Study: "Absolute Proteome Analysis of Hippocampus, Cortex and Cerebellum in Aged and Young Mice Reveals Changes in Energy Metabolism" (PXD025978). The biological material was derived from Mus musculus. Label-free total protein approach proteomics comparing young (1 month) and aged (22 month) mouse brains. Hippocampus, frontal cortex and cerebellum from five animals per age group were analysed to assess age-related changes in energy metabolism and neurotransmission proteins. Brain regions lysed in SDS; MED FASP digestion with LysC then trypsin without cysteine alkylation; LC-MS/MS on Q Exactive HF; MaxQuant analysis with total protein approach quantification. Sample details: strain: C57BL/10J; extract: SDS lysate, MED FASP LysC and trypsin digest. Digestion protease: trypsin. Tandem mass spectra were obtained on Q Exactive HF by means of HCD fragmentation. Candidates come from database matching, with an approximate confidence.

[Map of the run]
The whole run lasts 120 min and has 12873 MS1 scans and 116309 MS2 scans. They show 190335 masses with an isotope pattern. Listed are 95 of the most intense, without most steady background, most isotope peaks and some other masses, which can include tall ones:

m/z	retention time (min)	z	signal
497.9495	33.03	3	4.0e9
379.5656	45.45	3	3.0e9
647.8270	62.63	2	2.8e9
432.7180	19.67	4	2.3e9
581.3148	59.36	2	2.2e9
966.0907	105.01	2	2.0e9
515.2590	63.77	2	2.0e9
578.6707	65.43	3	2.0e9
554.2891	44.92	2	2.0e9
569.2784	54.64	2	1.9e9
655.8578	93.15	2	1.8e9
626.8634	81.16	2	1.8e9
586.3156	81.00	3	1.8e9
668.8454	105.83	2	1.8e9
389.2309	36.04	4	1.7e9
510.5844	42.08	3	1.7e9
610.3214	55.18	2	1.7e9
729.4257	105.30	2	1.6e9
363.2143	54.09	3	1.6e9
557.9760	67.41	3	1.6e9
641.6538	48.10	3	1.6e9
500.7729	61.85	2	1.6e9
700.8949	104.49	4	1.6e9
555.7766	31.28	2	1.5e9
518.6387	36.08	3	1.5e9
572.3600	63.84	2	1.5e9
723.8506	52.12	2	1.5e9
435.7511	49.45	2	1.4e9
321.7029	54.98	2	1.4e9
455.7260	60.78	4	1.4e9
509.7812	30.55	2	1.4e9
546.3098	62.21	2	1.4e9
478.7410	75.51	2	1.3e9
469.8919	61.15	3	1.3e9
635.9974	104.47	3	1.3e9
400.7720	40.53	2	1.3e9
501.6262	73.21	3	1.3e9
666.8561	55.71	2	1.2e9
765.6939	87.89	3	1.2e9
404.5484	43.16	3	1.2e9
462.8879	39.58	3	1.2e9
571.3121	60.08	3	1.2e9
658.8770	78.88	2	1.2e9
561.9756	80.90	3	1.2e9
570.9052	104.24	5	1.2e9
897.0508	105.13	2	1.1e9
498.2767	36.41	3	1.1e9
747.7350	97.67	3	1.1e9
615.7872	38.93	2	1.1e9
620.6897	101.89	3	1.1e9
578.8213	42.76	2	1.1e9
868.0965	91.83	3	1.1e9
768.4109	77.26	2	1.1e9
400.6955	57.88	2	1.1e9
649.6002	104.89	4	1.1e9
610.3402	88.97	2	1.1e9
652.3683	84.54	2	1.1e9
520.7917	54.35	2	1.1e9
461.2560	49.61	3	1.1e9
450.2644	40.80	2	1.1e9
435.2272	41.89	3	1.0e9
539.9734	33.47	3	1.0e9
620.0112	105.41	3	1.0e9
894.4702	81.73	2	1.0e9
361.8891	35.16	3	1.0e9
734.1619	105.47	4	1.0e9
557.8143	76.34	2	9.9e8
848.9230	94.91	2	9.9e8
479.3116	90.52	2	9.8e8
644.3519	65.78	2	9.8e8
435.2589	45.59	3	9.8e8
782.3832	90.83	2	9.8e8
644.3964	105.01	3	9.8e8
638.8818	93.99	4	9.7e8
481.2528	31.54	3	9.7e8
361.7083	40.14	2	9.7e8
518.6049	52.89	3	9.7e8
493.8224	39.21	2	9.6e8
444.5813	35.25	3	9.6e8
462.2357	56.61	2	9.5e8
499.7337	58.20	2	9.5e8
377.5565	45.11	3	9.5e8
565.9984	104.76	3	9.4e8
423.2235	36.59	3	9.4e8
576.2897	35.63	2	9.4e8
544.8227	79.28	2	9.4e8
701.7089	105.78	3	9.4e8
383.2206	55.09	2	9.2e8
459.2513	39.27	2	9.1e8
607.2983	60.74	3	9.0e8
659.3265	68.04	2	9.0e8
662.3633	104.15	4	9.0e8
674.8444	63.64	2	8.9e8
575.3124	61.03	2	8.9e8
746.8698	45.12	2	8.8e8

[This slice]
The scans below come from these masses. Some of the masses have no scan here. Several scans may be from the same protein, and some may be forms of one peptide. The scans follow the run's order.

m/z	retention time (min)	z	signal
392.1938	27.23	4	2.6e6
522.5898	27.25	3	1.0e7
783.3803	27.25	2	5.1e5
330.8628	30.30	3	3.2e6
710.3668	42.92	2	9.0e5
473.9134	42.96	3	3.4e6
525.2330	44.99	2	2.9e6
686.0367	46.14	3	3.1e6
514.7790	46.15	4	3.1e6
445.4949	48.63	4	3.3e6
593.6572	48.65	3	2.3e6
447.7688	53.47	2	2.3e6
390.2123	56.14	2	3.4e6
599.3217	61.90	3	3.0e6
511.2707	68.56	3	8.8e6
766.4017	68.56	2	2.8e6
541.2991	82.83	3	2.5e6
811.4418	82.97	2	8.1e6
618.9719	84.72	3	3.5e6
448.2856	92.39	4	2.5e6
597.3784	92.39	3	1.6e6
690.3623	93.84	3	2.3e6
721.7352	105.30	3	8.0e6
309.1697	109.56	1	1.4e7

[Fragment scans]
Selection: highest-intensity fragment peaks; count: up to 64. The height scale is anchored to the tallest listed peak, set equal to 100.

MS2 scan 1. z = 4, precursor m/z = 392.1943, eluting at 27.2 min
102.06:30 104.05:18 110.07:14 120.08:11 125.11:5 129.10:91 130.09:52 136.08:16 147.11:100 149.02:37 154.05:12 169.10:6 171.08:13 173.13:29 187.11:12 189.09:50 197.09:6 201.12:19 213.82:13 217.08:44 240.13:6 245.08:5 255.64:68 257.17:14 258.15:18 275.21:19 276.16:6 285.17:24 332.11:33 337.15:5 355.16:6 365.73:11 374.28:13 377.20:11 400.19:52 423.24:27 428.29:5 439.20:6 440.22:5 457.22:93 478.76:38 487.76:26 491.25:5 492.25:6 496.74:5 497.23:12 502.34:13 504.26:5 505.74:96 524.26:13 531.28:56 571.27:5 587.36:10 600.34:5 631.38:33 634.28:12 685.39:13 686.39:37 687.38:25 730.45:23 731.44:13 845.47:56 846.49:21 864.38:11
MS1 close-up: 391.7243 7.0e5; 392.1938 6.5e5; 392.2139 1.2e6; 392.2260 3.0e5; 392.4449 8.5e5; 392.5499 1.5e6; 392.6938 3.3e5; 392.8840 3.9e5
Ranking:
1. RGADGVMRTMNTEK, probability 99%
From: Phosphatidylinositol-binding clathrin assembly protein (Picalm, Q7M6Y3)
Fragment annotation:
  102.06 imm. E
  104.05 imm. M
  129.10 y1-H2O
  130.09 y1-NH3
  147.11 y1
  257.17 a3
  258.15 y2-H2O
  276.16 y2
  285.17 b3
  377.20 y3
  400.19 b4
  439.20 b5-H2O
  440.22 y7++
  457.22 b5
  491.25 y4
  496.74 y8-H2O++
  497.23 y8-NH3++
  505.74 y8++
Probable second peptide in the scan: LSEDVEQVKK, 3+, precursor 392.22. Ions: b2 201.12, y2 275.21, y3 374.28, y4 502.34, y5 631.38, y6 730.45, y7 845.47

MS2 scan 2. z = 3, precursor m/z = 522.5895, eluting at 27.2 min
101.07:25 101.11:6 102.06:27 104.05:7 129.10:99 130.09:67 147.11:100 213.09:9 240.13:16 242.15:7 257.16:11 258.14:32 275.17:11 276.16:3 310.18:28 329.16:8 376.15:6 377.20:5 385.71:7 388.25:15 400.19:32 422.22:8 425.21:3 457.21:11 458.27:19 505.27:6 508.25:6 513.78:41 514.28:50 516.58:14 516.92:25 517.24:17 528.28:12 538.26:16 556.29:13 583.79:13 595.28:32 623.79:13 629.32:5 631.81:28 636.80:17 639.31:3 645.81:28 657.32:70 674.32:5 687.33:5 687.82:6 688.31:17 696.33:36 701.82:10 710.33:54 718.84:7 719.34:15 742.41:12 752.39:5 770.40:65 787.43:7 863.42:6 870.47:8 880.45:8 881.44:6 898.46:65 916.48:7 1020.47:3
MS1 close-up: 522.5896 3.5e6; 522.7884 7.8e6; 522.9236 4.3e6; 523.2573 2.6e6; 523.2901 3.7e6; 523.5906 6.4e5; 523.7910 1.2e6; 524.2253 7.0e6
The same neutral mass as scan 1, in a different charge state and at about the same time. The peaks in common include scan 1's b4, b5, y1, y2 and y3.
Ranking:
1. RGADGVMRTMNTEK, probability 99%
From: Phosphatidylinositol-binding clathrin assembly protein (Picalm, Q7M6Y3)
Fragment annotation:
  101.11 imm. K
  102.06 imm. E
  104.05 imm. M
  129.10 y1-H2O
  130.09 y1-NH3
  147.11 y1
  258.14 y2-H2O
  276.16 y2
  377.20 y3
  400.19 b4
  422.22 b8++
  457.21 b5
  516.58 parent-H2O+++
  516.92 parent-NH3+++
  538.26 b10++
  556.29 b6
  583.79 y10++
  595.28 b11++
  636.80 b12-H2O++
  645.81 b12++
  687.33 b7
  696.33 y13-H2O++
  701.82 b13-NH3++
  710.33 b13++

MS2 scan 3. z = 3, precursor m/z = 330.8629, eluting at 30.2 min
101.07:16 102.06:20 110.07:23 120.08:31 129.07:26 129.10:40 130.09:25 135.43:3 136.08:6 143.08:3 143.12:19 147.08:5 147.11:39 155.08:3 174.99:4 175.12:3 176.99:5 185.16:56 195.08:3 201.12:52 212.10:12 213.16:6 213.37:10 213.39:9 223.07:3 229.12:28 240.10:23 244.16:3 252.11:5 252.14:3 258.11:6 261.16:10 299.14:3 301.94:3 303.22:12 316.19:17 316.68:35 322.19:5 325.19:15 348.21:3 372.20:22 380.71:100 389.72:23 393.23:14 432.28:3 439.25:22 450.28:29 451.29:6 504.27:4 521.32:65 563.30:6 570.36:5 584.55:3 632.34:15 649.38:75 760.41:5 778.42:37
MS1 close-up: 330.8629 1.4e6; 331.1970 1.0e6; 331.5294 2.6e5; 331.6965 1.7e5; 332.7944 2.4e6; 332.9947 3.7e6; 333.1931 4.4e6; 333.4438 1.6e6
Ranking:
1. LVEQAFRK, probability 99%
From: Forkhead box protein K1 (Foxk1, P42128) (or a close relative)
Fragment annotation:
  101.07 imm. Q
  102.06 imm. E
  120.08 imm. F
  129.10 y1-H2O
  130.09 y1-NH3
  147.11 y1
  185.16 a2
  201.12 int(VE-CO)
  213.16 b2
  229.12 int(VE)
  240.10 int(EQ-H2O)
  258.11 int(EQ)
  261.16 y4++
  303.22 y2
  316.68 y5-NH3++
  325.19 y5++
  380.71 y6-H2O++
  389.72 y6++
  439.25 y7++
  450.28 y3
  521.32 y4
  649.38 y5
  760.41 y6-H2O
  778.42 y6

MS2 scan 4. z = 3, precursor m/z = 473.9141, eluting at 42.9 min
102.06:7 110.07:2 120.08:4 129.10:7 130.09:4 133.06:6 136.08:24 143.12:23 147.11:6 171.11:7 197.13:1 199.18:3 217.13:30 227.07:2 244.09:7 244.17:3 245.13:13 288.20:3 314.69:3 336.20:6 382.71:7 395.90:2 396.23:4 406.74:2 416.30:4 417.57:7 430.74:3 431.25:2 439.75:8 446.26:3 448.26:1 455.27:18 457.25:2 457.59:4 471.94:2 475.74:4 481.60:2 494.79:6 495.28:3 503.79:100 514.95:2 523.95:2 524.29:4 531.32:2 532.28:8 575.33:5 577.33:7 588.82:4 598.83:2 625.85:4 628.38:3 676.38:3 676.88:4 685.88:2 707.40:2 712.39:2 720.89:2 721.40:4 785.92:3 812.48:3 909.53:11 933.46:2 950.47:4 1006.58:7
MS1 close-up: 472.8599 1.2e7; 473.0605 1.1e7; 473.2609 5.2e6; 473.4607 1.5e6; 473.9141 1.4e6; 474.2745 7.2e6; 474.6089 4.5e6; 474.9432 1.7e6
Ranking:
1. DQILADSRYNPK, probability 99%
From: WASH complex subunit 5 (Washc5, Q8C2E7)
Fragment annotation:
  129.10 y1-H2O
  130.09 y1-NH3
  136.08 imm. Y
  147.11 y1
  227.07 b2-NH3
  244.09 b2
  244.17 y2
  382.71 y6++
  475.74 y8++
  532.28 y9++
  588.82 y10++
  950.47 y8

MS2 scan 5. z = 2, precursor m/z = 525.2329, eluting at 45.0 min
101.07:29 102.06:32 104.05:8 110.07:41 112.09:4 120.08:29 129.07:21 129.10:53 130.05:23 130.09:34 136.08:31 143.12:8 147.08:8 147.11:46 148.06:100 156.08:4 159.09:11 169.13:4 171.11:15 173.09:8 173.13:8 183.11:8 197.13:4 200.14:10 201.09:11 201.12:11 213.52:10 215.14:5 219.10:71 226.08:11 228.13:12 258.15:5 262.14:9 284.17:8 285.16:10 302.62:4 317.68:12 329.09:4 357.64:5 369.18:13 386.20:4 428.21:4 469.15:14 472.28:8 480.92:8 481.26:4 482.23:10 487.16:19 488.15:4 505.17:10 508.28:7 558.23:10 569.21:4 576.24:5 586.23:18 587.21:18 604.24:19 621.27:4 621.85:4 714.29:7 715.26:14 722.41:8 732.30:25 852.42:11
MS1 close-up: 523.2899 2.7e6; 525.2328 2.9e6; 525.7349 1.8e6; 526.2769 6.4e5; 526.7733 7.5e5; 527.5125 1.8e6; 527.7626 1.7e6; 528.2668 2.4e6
Ranking:
1. ENCTGVQVAE, probability 99%
From: Sodium channel regulatory subunit beta-1 (Scn1b, P97952)
Fragment annotation:
  101.07 imm. Q
  102.06 a1
  130.05 y1-H2O
  148.06 y1
  201.09 y2-H2O
  219.10 y2
  226.08 b2-H2O
  258.15 int(TGV)
  285.16 int(GVQ)
  329.09 b3-H2O
  386.20 int(TGVQ)
  428.21 y4-H2O
  487.16 b5-H2O
  488.15 b5-NH3
  505.17 b5
  576.24 a6
  586.23 b6-H2O
  587.21 b6-NH3
  604.24 b6
  714.29 b7-H2O
  732.30 b7

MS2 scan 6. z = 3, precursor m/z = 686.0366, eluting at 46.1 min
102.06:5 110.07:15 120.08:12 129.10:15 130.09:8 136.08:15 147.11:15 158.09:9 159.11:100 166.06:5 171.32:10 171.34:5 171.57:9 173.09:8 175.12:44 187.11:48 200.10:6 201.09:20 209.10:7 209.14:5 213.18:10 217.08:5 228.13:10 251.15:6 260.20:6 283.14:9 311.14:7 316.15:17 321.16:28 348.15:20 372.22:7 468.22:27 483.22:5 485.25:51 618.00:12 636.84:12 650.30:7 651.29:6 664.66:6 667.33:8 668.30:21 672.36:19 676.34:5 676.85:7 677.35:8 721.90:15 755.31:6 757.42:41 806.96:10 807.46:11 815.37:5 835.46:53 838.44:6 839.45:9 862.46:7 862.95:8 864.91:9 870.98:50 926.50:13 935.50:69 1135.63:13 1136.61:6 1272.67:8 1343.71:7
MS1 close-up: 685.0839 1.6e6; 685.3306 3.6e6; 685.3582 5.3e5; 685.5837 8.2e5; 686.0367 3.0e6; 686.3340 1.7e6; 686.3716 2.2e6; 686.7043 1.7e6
Ranking:
1. SVEAGVAVAHGTYGNRQVLK, probability 99%
From: D-aminoacyl-tRNA deacylase 2 (Dtd2, Q8BHA3)
Fragment annotation:
  102.06 imm. E
  110.07 imm. H
  129.10 y1-H2O
  130.09 y1-NH3
  136.08 imm. Y
  147.11 y1
  159.11 a2
  173.09 int(EA-CO)
  187.11 b2
  201.09 int(EA)
  209.10 int(AH)
  228.13 int(QV)
  260.20 y2
  316.15 b3
  636.84 y11++
  672.36 y12++
  721.90 y13++
  757.42 y14++
  806.96 y15++
  807.46 y15++ iso1
  835.46 y16++
  862.46 y17-NH3++
  870.98 y17++
  926.50 y18-H2O++
  935.50 y18++
  1135.63 y10
  1272.67 y11
  1343.71 y12

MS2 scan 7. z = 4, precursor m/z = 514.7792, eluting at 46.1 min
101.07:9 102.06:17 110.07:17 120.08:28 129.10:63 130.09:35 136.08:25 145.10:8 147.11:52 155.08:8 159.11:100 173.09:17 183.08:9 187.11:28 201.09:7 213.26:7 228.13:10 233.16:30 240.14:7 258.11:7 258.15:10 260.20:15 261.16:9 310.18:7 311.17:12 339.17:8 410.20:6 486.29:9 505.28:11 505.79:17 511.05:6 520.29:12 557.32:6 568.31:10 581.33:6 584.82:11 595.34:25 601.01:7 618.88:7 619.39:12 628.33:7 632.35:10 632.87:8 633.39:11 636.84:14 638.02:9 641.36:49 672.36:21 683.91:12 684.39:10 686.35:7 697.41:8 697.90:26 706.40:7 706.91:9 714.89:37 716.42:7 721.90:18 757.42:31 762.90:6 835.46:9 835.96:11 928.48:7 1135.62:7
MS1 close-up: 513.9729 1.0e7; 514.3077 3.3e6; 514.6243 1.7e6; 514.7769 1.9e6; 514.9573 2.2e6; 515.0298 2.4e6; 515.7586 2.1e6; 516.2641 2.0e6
Same neutral mass as scan 6, in a different charge state and at about the same time. Shared peaks include scan 6's y1, y2, y10, y11++, y12++, y13++, y14++ and y16++.
Ranking:
1. SVEAGVAVAHGTYGNRQVLK, probability 90%
From: D-aminoacyl-tRNA deacylase 2 (Dtd2, Q8BHA3)
Fragment annotation:
  101.07 imm. Q
  102.06 imm. E
  110.07 imm. H
  129.10 y1-H2O
  130.09 y1-NH3
  136.08 imm. Y
  147.11 y1
  159.11 a2
  187.11 b2
  228.13 int(AGV)
  258.11 int(EAG)
  260.20 y2
  505.28 y14+++
  557.32 y16+++
  568.31 y10++
  628.33 y11-NH3++
  636.84 y11++
  672.36 y12++
  721.90 y13++
  757.42 y14++
  835.46 y16++
  835.96 y16++ iso1
  1135.62 y10

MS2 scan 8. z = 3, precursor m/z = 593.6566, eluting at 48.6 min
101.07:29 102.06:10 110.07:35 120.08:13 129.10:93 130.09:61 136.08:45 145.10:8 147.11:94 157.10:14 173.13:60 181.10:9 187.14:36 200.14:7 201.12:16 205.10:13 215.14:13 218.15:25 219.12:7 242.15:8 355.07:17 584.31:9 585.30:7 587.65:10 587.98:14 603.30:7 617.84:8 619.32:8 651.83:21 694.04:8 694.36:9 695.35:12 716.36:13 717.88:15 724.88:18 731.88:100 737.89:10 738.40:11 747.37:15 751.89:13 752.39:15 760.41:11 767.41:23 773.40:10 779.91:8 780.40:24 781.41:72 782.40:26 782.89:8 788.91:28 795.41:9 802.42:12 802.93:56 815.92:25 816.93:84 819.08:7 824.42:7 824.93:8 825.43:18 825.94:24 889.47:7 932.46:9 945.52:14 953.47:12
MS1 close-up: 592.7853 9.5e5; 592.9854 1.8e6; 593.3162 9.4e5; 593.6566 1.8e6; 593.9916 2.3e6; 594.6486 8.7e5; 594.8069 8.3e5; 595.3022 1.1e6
Ranking:
1. LRDYAQLGPRYEVAK, probability 90%
From: WASH complex subunit 5 (Washc5, Q8C2E7)
Fragment annotation:
  101.07 imm. Q
  102.06 imm. E
  129.10 y1-H2O
  130.09 y1-NH3
  136.08 imm. Y
  147.11 y1
  200.14 y2-H2O
  201.12 y2-NH3
  218.15 y2
  587.98 parent-NH3+++
  619.32 b5
  731.88 b12++
  747.37 b6
  781.41 b13++
  816.93 b14++
  824.93 y14-NH3++

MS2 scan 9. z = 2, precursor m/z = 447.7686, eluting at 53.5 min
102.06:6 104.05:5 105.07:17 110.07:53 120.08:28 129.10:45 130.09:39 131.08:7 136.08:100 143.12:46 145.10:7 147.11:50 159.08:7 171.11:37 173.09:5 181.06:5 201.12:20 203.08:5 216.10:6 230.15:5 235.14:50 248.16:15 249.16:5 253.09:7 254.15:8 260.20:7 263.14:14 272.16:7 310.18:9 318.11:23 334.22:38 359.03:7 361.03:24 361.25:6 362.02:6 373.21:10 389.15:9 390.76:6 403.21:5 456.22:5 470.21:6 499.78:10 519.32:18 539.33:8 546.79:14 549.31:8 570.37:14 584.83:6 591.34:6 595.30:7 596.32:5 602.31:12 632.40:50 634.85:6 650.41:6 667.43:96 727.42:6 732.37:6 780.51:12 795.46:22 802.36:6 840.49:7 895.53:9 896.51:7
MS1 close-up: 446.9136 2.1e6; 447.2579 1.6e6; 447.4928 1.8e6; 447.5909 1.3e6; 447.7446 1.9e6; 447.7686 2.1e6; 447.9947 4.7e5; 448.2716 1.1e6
Ranking:
1. VYLSAITK, probability 99%
From: WASH complex subunit 5 (Washc5, Q8C2E7)
Fragment annotation:
  129.10 y1-H2O
  130.09 y1-NH3
  136.08 imm. Y
  147.11 y1
  230.15 y2-H2O
  235.14 a2
  248.16 y2
  254.15 int(LSA-H2O)
  263.14 b2
  272.16 int(LSA)
  361.25 y3
  373.21 int(SAIT)
  519.32 y5
  632.40 y6
  795.46 y7

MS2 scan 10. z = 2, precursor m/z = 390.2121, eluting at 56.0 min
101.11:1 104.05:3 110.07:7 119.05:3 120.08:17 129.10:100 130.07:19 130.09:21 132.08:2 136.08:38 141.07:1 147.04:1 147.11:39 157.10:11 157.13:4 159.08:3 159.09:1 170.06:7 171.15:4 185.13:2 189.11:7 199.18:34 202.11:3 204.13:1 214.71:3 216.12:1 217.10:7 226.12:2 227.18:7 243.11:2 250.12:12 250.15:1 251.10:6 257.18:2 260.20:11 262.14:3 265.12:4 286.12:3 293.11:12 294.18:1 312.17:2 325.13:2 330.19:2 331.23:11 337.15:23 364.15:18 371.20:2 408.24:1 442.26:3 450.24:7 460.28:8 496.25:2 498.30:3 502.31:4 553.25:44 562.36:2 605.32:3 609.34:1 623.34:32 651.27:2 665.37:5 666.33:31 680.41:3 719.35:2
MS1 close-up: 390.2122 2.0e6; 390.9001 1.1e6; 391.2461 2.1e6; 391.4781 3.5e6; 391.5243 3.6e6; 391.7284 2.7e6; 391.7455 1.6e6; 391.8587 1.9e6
Ranking:
1. ILCISCK, probability 99%
From: Sodium channel regulatory subunit beta-1 (Scn1b, P97952)
Fragment annotation:
  101.11 imm. K
  129.10 y1-H2O
  130.09 y1-NH3
  147.11 y1
  199.18 a2
  227.18 b2
  250.12 y2
  312.17 b3-H2O
  330.19 b3
  337.15 y3
  450.24 y4
  553.25 y5
  666.33 y6

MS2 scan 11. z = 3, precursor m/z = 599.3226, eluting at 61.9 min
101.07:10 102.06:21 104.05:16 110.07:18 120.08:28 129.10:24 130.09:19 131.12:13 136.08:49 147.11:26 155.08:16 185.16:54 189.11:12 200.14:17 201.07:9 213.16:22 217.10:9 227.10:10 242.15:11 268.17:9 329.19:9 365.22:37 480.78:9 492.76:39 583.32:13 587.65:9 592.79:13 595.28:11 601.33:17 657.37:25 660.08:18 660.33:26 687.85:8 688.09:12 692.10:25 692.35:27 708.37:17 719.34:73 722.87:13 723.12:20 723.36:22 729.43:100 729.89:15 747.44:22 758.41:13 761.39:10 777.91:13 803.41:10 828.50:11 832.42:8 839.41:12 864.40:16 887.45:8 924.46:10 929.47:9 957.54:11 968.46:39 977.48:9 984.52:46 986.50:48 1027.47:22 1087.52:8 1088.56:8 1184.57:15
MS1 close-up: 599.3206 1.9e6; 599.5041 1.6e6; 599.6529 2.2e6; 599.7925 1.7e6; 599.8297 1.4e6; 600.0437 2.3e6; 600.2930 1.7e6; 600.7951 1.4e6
Ranking:
1. LQTHDIMEVPTRLDK, probability 90%
From: WASH complex subunit 5 (Washc5, Q8C2E7)
Fragment annotation:
  101.07 imm. Q
  102.06 imm. E
  104.05 imm. M
  110.07 imm. H
  129.10 y1-H2O
  130.09 y1-NH3
  147.11 y1
  242.15 b2
  365.22 y6++
  583.32 int(PTRLD)
  601.33 y10++
  708.37 b6
  729.43 y6
  777.91 y13++
  828.50 y7
  839.41 b7
  957.54 y8
  968.46 b8

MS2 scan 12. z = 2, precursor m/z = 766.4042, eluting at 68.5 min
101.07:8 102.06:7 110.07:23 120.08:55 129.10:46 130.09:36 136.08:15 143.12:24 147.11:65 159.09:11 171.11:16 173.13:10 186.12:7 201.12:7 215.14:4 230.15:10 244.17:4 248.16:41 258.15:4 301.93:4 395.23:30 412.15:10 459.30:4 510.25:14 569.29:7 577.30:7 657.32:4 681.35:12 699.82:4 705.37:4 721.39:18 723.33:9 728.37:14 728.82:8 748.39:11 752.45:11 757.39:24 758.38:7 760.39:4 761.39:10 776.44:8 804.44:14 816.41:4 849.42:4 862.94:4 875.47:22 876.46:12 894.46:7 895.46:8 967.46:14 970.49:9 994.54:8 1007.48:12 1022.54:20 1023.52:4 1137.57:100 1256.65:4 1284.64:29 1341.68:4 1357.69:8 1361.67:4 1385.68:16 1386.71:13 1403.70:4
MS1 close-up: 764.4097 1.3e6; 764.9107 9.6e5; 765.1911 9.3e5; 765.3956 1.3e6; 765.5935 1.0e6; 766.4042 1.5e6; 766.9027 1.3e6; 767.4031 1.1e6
Ranking:
1. AVSYRQVAFDFTK, probability 99%
From: Phosphatidylinositol-binding clathrin assembly protein (Picalm, Q7M6Y3)
Fragment annotation:
  101.07 imm. Q
  120.08 imm. F
  129.10 y1-H2O
  130.09 y1-NH3
  136.08 imm. Y
  143.12 a2
  147.11 y1
  171.11 b2
  230.15 a3
  248.16 y2
  258.15 b3
  395.23 y3
  510.25 y4
  569.29 b10++
  577.30 b5
  657.32 y5
  681.35 y11++
  705.37 b6
  728.37 y6
  757.39 parent-H2O++
  776.44 a7
  804.44 b7
  875.47 b8
  994.54 a9
  1022.54 b9
  1137.57 b10
  1256.65 y10-H2O
  1284.64 b11
  1357.69 a12
  1361.67 y11
  1385.68 b12

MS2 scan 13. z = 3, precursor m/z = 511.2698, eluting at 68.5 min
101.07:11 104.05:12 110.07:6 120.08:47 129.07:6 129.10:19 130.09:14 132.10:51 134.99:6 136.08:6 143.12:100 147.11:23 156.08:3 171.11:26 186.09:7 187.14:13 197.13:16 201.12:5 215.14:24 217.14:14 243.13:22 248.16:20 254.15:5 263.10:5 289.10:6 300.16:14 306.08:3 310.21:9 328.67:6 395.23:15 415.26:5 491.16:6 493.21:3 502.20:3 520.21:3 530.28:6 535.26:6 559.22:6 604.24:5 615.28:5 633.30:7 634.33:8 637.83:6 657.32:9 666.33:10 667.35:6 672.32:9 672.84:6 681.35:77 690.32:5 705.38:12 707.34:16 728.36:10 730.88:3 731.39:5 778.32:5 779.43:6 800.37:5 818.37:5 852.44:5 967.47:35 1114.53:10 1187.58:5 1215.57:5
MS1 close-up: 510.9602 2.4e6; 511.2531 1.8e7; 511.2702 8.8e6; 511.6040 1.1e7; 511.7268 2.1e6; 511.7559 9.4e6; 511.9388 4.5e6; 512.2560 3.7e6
The same neutral mass as scan 12, in a different charge state and at about the same time. Recurring here: scan 12's b2, y1, y2, y3, y5, y6 and y11++.
Ranking:
1. AVSYRQVAFDFTK, probability 99%
From: Phosphatidylinositol-binding clathrin assembly protein (Picalm, Q7M6Y3)
Fragment annotation:
  101.07 imm. Q
  120.08 imm. F
  129.10 y1-H2O
  130.09 y1-NH3
  136.08 imm. Y
  143.12 a2
  147.11 y1
  171.11 b2
  248.16 y2
  263.10 int(FD)
  395.23 y3
  535.26 int(SYRQ)
  637.83 y10++
  657.32 y5
  672.84 y11-NH3++
  681.35 y11++
  728.36 y6
  730.88 y12++
  731.39 y12++ iso1

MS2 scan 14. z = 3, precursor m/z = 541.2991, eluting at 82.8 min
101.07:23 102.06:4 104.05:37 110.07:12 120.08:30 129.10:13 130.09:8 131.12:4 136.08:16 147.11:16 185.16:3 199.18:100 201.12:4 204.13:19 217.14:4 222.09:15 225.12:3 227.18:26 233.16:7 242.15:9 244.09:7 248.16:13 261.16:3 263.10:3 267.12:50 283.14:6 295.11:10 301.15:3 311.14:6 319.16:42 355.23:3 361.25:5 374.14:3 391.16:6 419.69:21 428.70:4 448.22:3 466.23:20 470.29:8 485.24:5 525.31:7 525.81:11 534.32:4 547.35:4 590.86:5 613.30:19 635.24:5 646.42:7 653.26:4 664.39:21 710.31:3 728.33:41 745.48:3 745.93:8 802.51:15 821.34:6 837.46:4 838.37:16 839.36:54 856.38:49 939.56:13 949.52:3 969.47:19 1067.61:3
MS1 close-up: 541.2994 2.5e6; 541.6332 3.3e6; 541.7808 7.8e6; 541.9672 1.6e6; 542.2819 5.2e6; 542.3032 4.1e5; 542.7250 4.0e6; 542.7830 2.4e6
Ranking:
1. MYFIQHGVVSVLTK, probability 99%
From: Potassium/sodium hyperpolarization-activated cyclic nucleotide-gated channel 2 (Hcn2, O88703) (or a close relative)
Fragment annotation:
  101.07 imm. Q
  104.05 imm. M
  110.07 imm. H
  120.08 imm. F
  129.10 y1-H2O
  130.09 y1-NH3
  136.08 imm. Y
  147.11 y1
  248.16 y2
  267.12 a2
  295.11 b2
  361.25 y3
  470.29 y9++
  525.31 y10-H2O++
  525.81 y10-NH3++
  534.32 y10++
  547.35 y5
  590.86 y11++
  646.42 y6
  664.39 y12++
  745.48 y7
  745.93 y13++
  802.51 y8
  939.56 y9

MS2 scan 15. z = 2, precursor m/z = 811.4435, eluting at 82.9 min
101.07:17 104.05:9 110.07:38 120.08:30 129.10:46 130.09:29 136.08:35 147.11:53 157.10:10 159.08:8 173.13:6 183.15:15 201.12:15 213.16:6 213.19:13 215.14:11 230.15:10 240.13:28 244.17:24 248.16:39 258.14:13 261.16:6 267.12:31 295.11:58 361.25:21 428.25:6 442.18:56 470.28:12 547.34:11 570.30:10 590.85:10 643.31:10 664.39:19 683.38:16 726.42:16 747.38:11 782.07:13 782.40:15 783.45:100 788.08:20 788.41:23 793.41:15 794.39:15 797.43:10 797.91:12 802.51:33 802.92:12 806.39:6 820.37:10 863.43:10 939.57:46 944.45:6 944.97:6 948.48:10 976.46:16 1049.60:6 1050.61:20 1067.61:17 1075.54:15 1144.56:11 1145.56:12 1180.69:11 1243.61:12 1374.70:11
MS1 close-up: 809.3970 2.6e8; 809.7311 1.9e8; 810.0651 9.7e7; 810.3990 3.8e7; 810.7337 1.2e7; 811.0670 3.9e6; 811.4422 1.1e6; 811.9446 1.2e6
The same neutral mass as scan 14, at another charge and at about the same time. Recurring here: scan 14's y2, y3, y5, y8, y9, y9++, y11++ and y12++.
Ranking:
1. MYFIQHGVVSVLTK, probability 99%
From: Potassium/sodium hyperpolarization-activated cyclic nucleotide-gated channel 2 (Hcn2, O88703) (or a close relative)
Fragment annotation:
  101.07 imm. Q
  104.05 imm. M
  110.07 imm. H
  120.08 imm. F
  129.10 y1-H2O
  130.09 y1-NH3
  136.08 imm. Y
  147.11 y1
  157.10 int(GV)
  215.14 int(LT)
  230.15 y2-H2O
  248.16 y2
  261.16 int(FI)
  267.12 a2
  295.11 b2
  361.25 y3
  442.18 b3
  470.28 y9++
  547.34 y5
  590.85 y11++
  664.39 y12++
  802.51 y8
  802.92 parent-NH3++
  820.37 b6
  939.57 y9
  976.46 b8
  1049.60 y10-H2O
  1050.61 y10-NH3
  1067.61 y10
  1075.54 b9
  1144.56 b10-H2O
  1145.56 b10-NH3
  1180.69 y11
  1243.61 b11-H2O
  1374.70 b12

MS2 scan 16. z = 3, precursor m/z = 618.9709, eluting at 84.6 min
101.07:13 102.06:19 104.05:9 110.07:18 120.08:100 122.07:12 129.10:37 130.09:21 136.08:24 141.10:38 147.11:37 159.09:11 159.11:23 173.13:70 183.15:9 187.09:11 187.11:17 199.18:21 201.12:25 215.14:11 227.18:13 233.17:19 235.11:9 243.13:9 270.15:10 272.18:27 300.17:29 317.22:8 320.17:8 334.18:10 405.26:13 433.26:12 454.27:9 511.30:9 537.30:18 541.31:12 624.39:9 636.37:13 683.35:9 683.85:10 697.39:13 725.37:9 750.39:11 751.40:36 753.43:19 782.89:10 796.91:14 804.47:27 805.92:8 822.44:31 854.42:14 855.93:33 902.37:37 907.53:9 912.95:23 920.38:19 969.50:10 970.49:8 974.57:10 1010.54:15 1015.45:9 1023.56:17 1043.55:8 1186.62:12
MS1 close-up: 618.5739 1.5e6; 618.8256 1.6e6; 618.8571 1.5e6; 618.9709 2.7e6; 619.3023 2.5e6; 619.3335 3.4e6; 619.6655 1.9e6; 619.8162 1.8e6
Ranking:
1. EGSERMTELADVFSGVK, probability 90%
From: WASH complex subunit 5 (Washc5, Q8C2E7)
Fragment annotation:
  102.06 a1
  104.05 imm. M
  120.08 imm. F
  129.10 y1-H2O
  130.09 y1-NH3
  147.11 y1
  187.11 y4-NH3++
  334.18 int(VFS)
  537.30 y5
  636.37 y6
  751.40 y7
  782.89 y14-NH3++
  822.44 y8
  854.42 y16-H2O++
  902.37 b8-H2O
  920.38 b8
  1015.45 b9-H2O

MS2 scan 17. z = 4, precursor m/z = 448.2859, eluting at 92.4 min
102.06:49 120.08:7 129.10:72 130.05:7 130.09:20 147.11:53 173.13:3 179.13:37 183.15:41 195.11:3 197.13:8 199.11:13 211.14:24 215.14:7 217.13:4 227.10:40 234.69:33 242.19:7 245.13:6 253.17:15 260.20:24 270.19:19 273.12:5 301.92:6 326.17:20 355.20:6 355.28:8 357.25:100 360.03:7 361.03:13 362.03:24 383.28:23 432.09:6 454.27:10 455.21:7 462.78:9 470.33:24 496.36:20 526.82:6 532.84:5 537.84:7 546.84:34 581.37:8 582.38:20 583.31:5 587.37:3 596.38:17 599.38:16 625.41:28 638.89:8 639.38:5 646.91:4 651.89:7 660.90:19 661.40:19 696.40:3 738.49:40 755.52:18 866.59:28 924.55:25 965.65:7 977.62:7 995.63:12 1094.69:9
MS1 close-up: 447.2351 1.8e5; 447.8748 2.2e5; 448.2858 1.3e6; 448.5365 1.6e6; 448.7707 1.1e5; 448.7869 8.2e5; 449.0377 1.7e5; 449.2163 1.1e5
Ranking:
1. LRLLEIKPEVELPLK, probability 99%
From: Zinc finger protein DPF3 (Dpf3, P58269)
Fragment annotation:
  102.06 imm. E
  129.10 y1-H2O
  130.09 y1-NH3
  147.11 y1
  179.13 y3++
  183.15 int(LP-CO)
  199.11 int(PE-CO)
  211.14 int(LP)
  227.10 int(PE)
  242.19 y2-H2O
  253.17 b2-NH3
  260.20 y2
  270.19 b2
  326.17 int(PEV)
  355.20 int(KPE)
  355.28 a3
  357.25 y3
  383.28 b3
  454.27 y8-NH3++
  455.21 int(PEVE)
  462.78 y8++
  470.33 y4
  496.36 b4
  526.82 y9++
  537.84 b9-H2O++
  546.84 b9++
  581.37 y5-H2O
  587.37 b10-H2O++
  596.38 b10++
  599.38 y5
  625.41 b5
  638.89 y11-H2O++
  639.38 y11-NH3++
  651.89 b11-H2O++
  660.90 b11++
  661.40 b11++ iso1
  738.49 b6
  866.59 b7
  924.55 y8

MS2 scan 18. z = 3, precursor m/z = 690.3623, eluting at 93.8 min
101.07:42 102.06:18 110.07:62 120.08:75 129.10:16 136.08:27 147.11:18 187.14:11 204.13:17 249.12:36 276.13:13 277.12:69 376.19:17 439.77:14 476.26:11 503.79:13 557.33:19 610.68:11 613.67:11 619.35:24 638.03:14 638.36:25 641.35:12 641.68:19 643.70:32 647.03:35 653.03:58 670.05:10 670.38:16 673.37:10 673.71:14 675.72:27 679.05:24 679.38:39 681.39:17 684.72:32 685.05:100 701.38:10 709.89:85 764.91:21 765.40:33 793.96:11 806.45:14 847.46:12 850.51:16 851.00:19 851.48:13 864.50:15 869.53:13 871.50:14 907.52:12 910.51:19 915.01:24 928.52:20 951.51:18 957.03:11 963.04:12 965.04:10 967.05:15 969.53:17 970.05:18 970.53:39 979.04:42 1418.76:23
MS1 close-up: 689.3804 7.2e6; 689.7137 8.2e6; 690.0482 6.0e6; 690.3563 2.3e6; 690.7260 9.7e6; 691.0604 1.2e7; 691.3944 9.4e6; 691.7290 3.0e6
Ranking:
1. FEVFQPGDYIIREGTIGK, probability 90%
From: Potassium/sodium hyperpolarization-activated cyclic nucleotide-gated channel 2 (Hcn2, O88703) (or a close relative)
Fragment annotation:
  101.07 imm. Q
  102.06 imm. E
  120.08 imm. F
  129.10 y1-H2O
  136.08 imm. Y
  147.11 y1
  204.13 y2
  249.12 a2
  277.12 b2
  376.19 b3
  709.89 y13++
  764.91 y14-H2O++
  765.40 y14-NH3++
  1418.76 y13

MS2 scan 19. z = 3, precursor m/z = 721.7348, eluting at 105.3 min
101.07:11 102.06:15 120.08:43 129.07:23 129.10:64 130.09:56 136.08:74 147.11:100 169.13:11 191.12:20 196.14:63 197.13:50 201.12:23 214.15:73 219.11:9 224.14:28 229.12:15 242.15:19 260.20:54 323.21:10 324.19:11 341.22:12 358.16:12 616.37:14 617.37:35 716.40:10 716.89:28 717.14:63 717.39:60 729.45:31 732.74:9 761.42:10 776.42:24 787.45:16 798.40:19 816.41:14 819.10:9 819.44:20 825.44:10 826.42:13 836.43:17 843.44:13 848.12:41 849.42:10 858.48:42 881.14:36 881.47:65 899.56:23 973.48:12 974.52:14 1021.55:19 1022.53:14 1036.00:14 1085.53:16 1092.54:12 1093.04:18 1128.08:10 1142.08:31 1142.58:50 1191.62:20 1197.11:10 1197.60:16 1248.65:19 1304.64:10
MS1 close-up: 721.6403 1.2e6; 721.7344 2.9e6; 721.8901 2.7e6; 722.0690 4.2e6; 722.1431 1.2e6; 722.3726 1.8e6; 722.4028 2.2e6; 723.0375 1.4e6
Ranking:
1. DAIRLFAAYNEGIINLLEK, probability 90%
From: Phosphatidylinositol-binding clathrin assembly protein (Picalm, Q7M6Y3)
Fragment annotation:
  102.06 imm. E
  120.08 imm. F
  129.10 y1-H2O
  130.09 y1-NH3
  136.08 imm. Y
  147.11 y1
  341.22 int(IIN)
  616.37 y5
  729.45 y6
  787.45 b7
  858.48 b8
  899.56 y8
  1021.55 b9
  1304.64 b12-NH3

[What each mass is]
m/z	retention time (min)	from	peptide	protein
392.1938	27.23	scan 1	RGADGVMRTMNTEK	Picalm
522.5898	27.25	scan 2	RGADGVMRTMNTEK	Picalm
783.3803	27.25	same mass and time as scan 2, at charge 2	RGADGVMRTMNTEK	Picalm
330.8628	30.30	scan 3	LVEQAFRK	Foxk1 (or a close relative)
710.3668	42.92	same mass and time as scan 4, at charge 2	DQILADSRYNPK	Washc5
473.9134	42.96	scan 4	DQILADSRYNPK	Washc5
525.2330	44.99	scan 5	ENCTGVQVAE	Scn1b
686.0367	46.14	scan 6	SVEAGVAVAHGTYGNRQVLK	Dtd2
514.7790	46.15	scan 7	SVEAGVAVAHGTYGNRQVLK	Dtd2
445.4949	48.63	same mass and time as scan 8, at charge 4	LRDYAQLGPRYEVAK	Washc5
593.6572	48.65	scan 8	LRDYAQLGPRYEVAK	Washc5
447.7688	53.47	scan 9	VYLSAITK	Washc5
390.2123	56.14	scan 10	ILCISCK	Scn1b
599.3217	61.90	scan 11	LQTHDIMEVPTRLDK	Washc5
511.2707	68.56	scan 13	AVSYRQVAFDFTK	Picalm
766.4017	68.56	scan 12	AVSYRQVAFDFTK	Picalm
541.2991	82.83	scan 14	MYFIQHGVVSVLTK	Hcn2 (or a close relative)
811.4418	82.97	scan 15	MYFIQHGVVSVLTK	Hcn2 (or a close relative)
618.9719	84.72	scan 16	EGSERMTELADVFSGVK	Washc5
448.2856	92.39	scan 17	LRLLEIKPEVELPLK	Dpf3
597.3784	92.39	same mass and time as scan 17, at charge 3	LRLLEIKPEVELPLK	Dpf3
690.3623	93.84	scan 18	FEVFQPGDYIIREGTIGK	Hcn2 (or a close relative)
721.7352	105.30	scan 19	DAIRLFAAYNEGIINLLEK	Picalm
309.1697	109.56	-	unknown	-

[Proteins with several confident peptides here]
- Scans 1, 2, 12, 13 and 19: 3 peptides of Phosphatidylinositol-binding clathrin assembly protein (Picalm, Q7M6Y3). These scans cover residues 135-147, 150-163 and 203-221 of its 660 residues.
- Scans 4, 8, 9, 11 and 16: 5 peptides of WASH complex subunit 5 (Washc5, Q8C2E7). These scans cover residues 397-408, 445-461, 644-658, 661-675 and 929-936 of its 1159 residues.
- Scans 5 and 10: 2 peptides of Sodium channel regulatory subunit beta-1 (Scn1b, P97952). These scans cover residues 38-44 and 209-218 of its 218 residues.
- Scans 14, 15 and 18: 2 peptides of Potassium/sodium hyperpolarization-activated cyclic nucleotide-gated channel 2 (Hcn2, O88703). These scans cover residues 535-552 and 554-567 of its 863 residues. Each could also come from a close relative.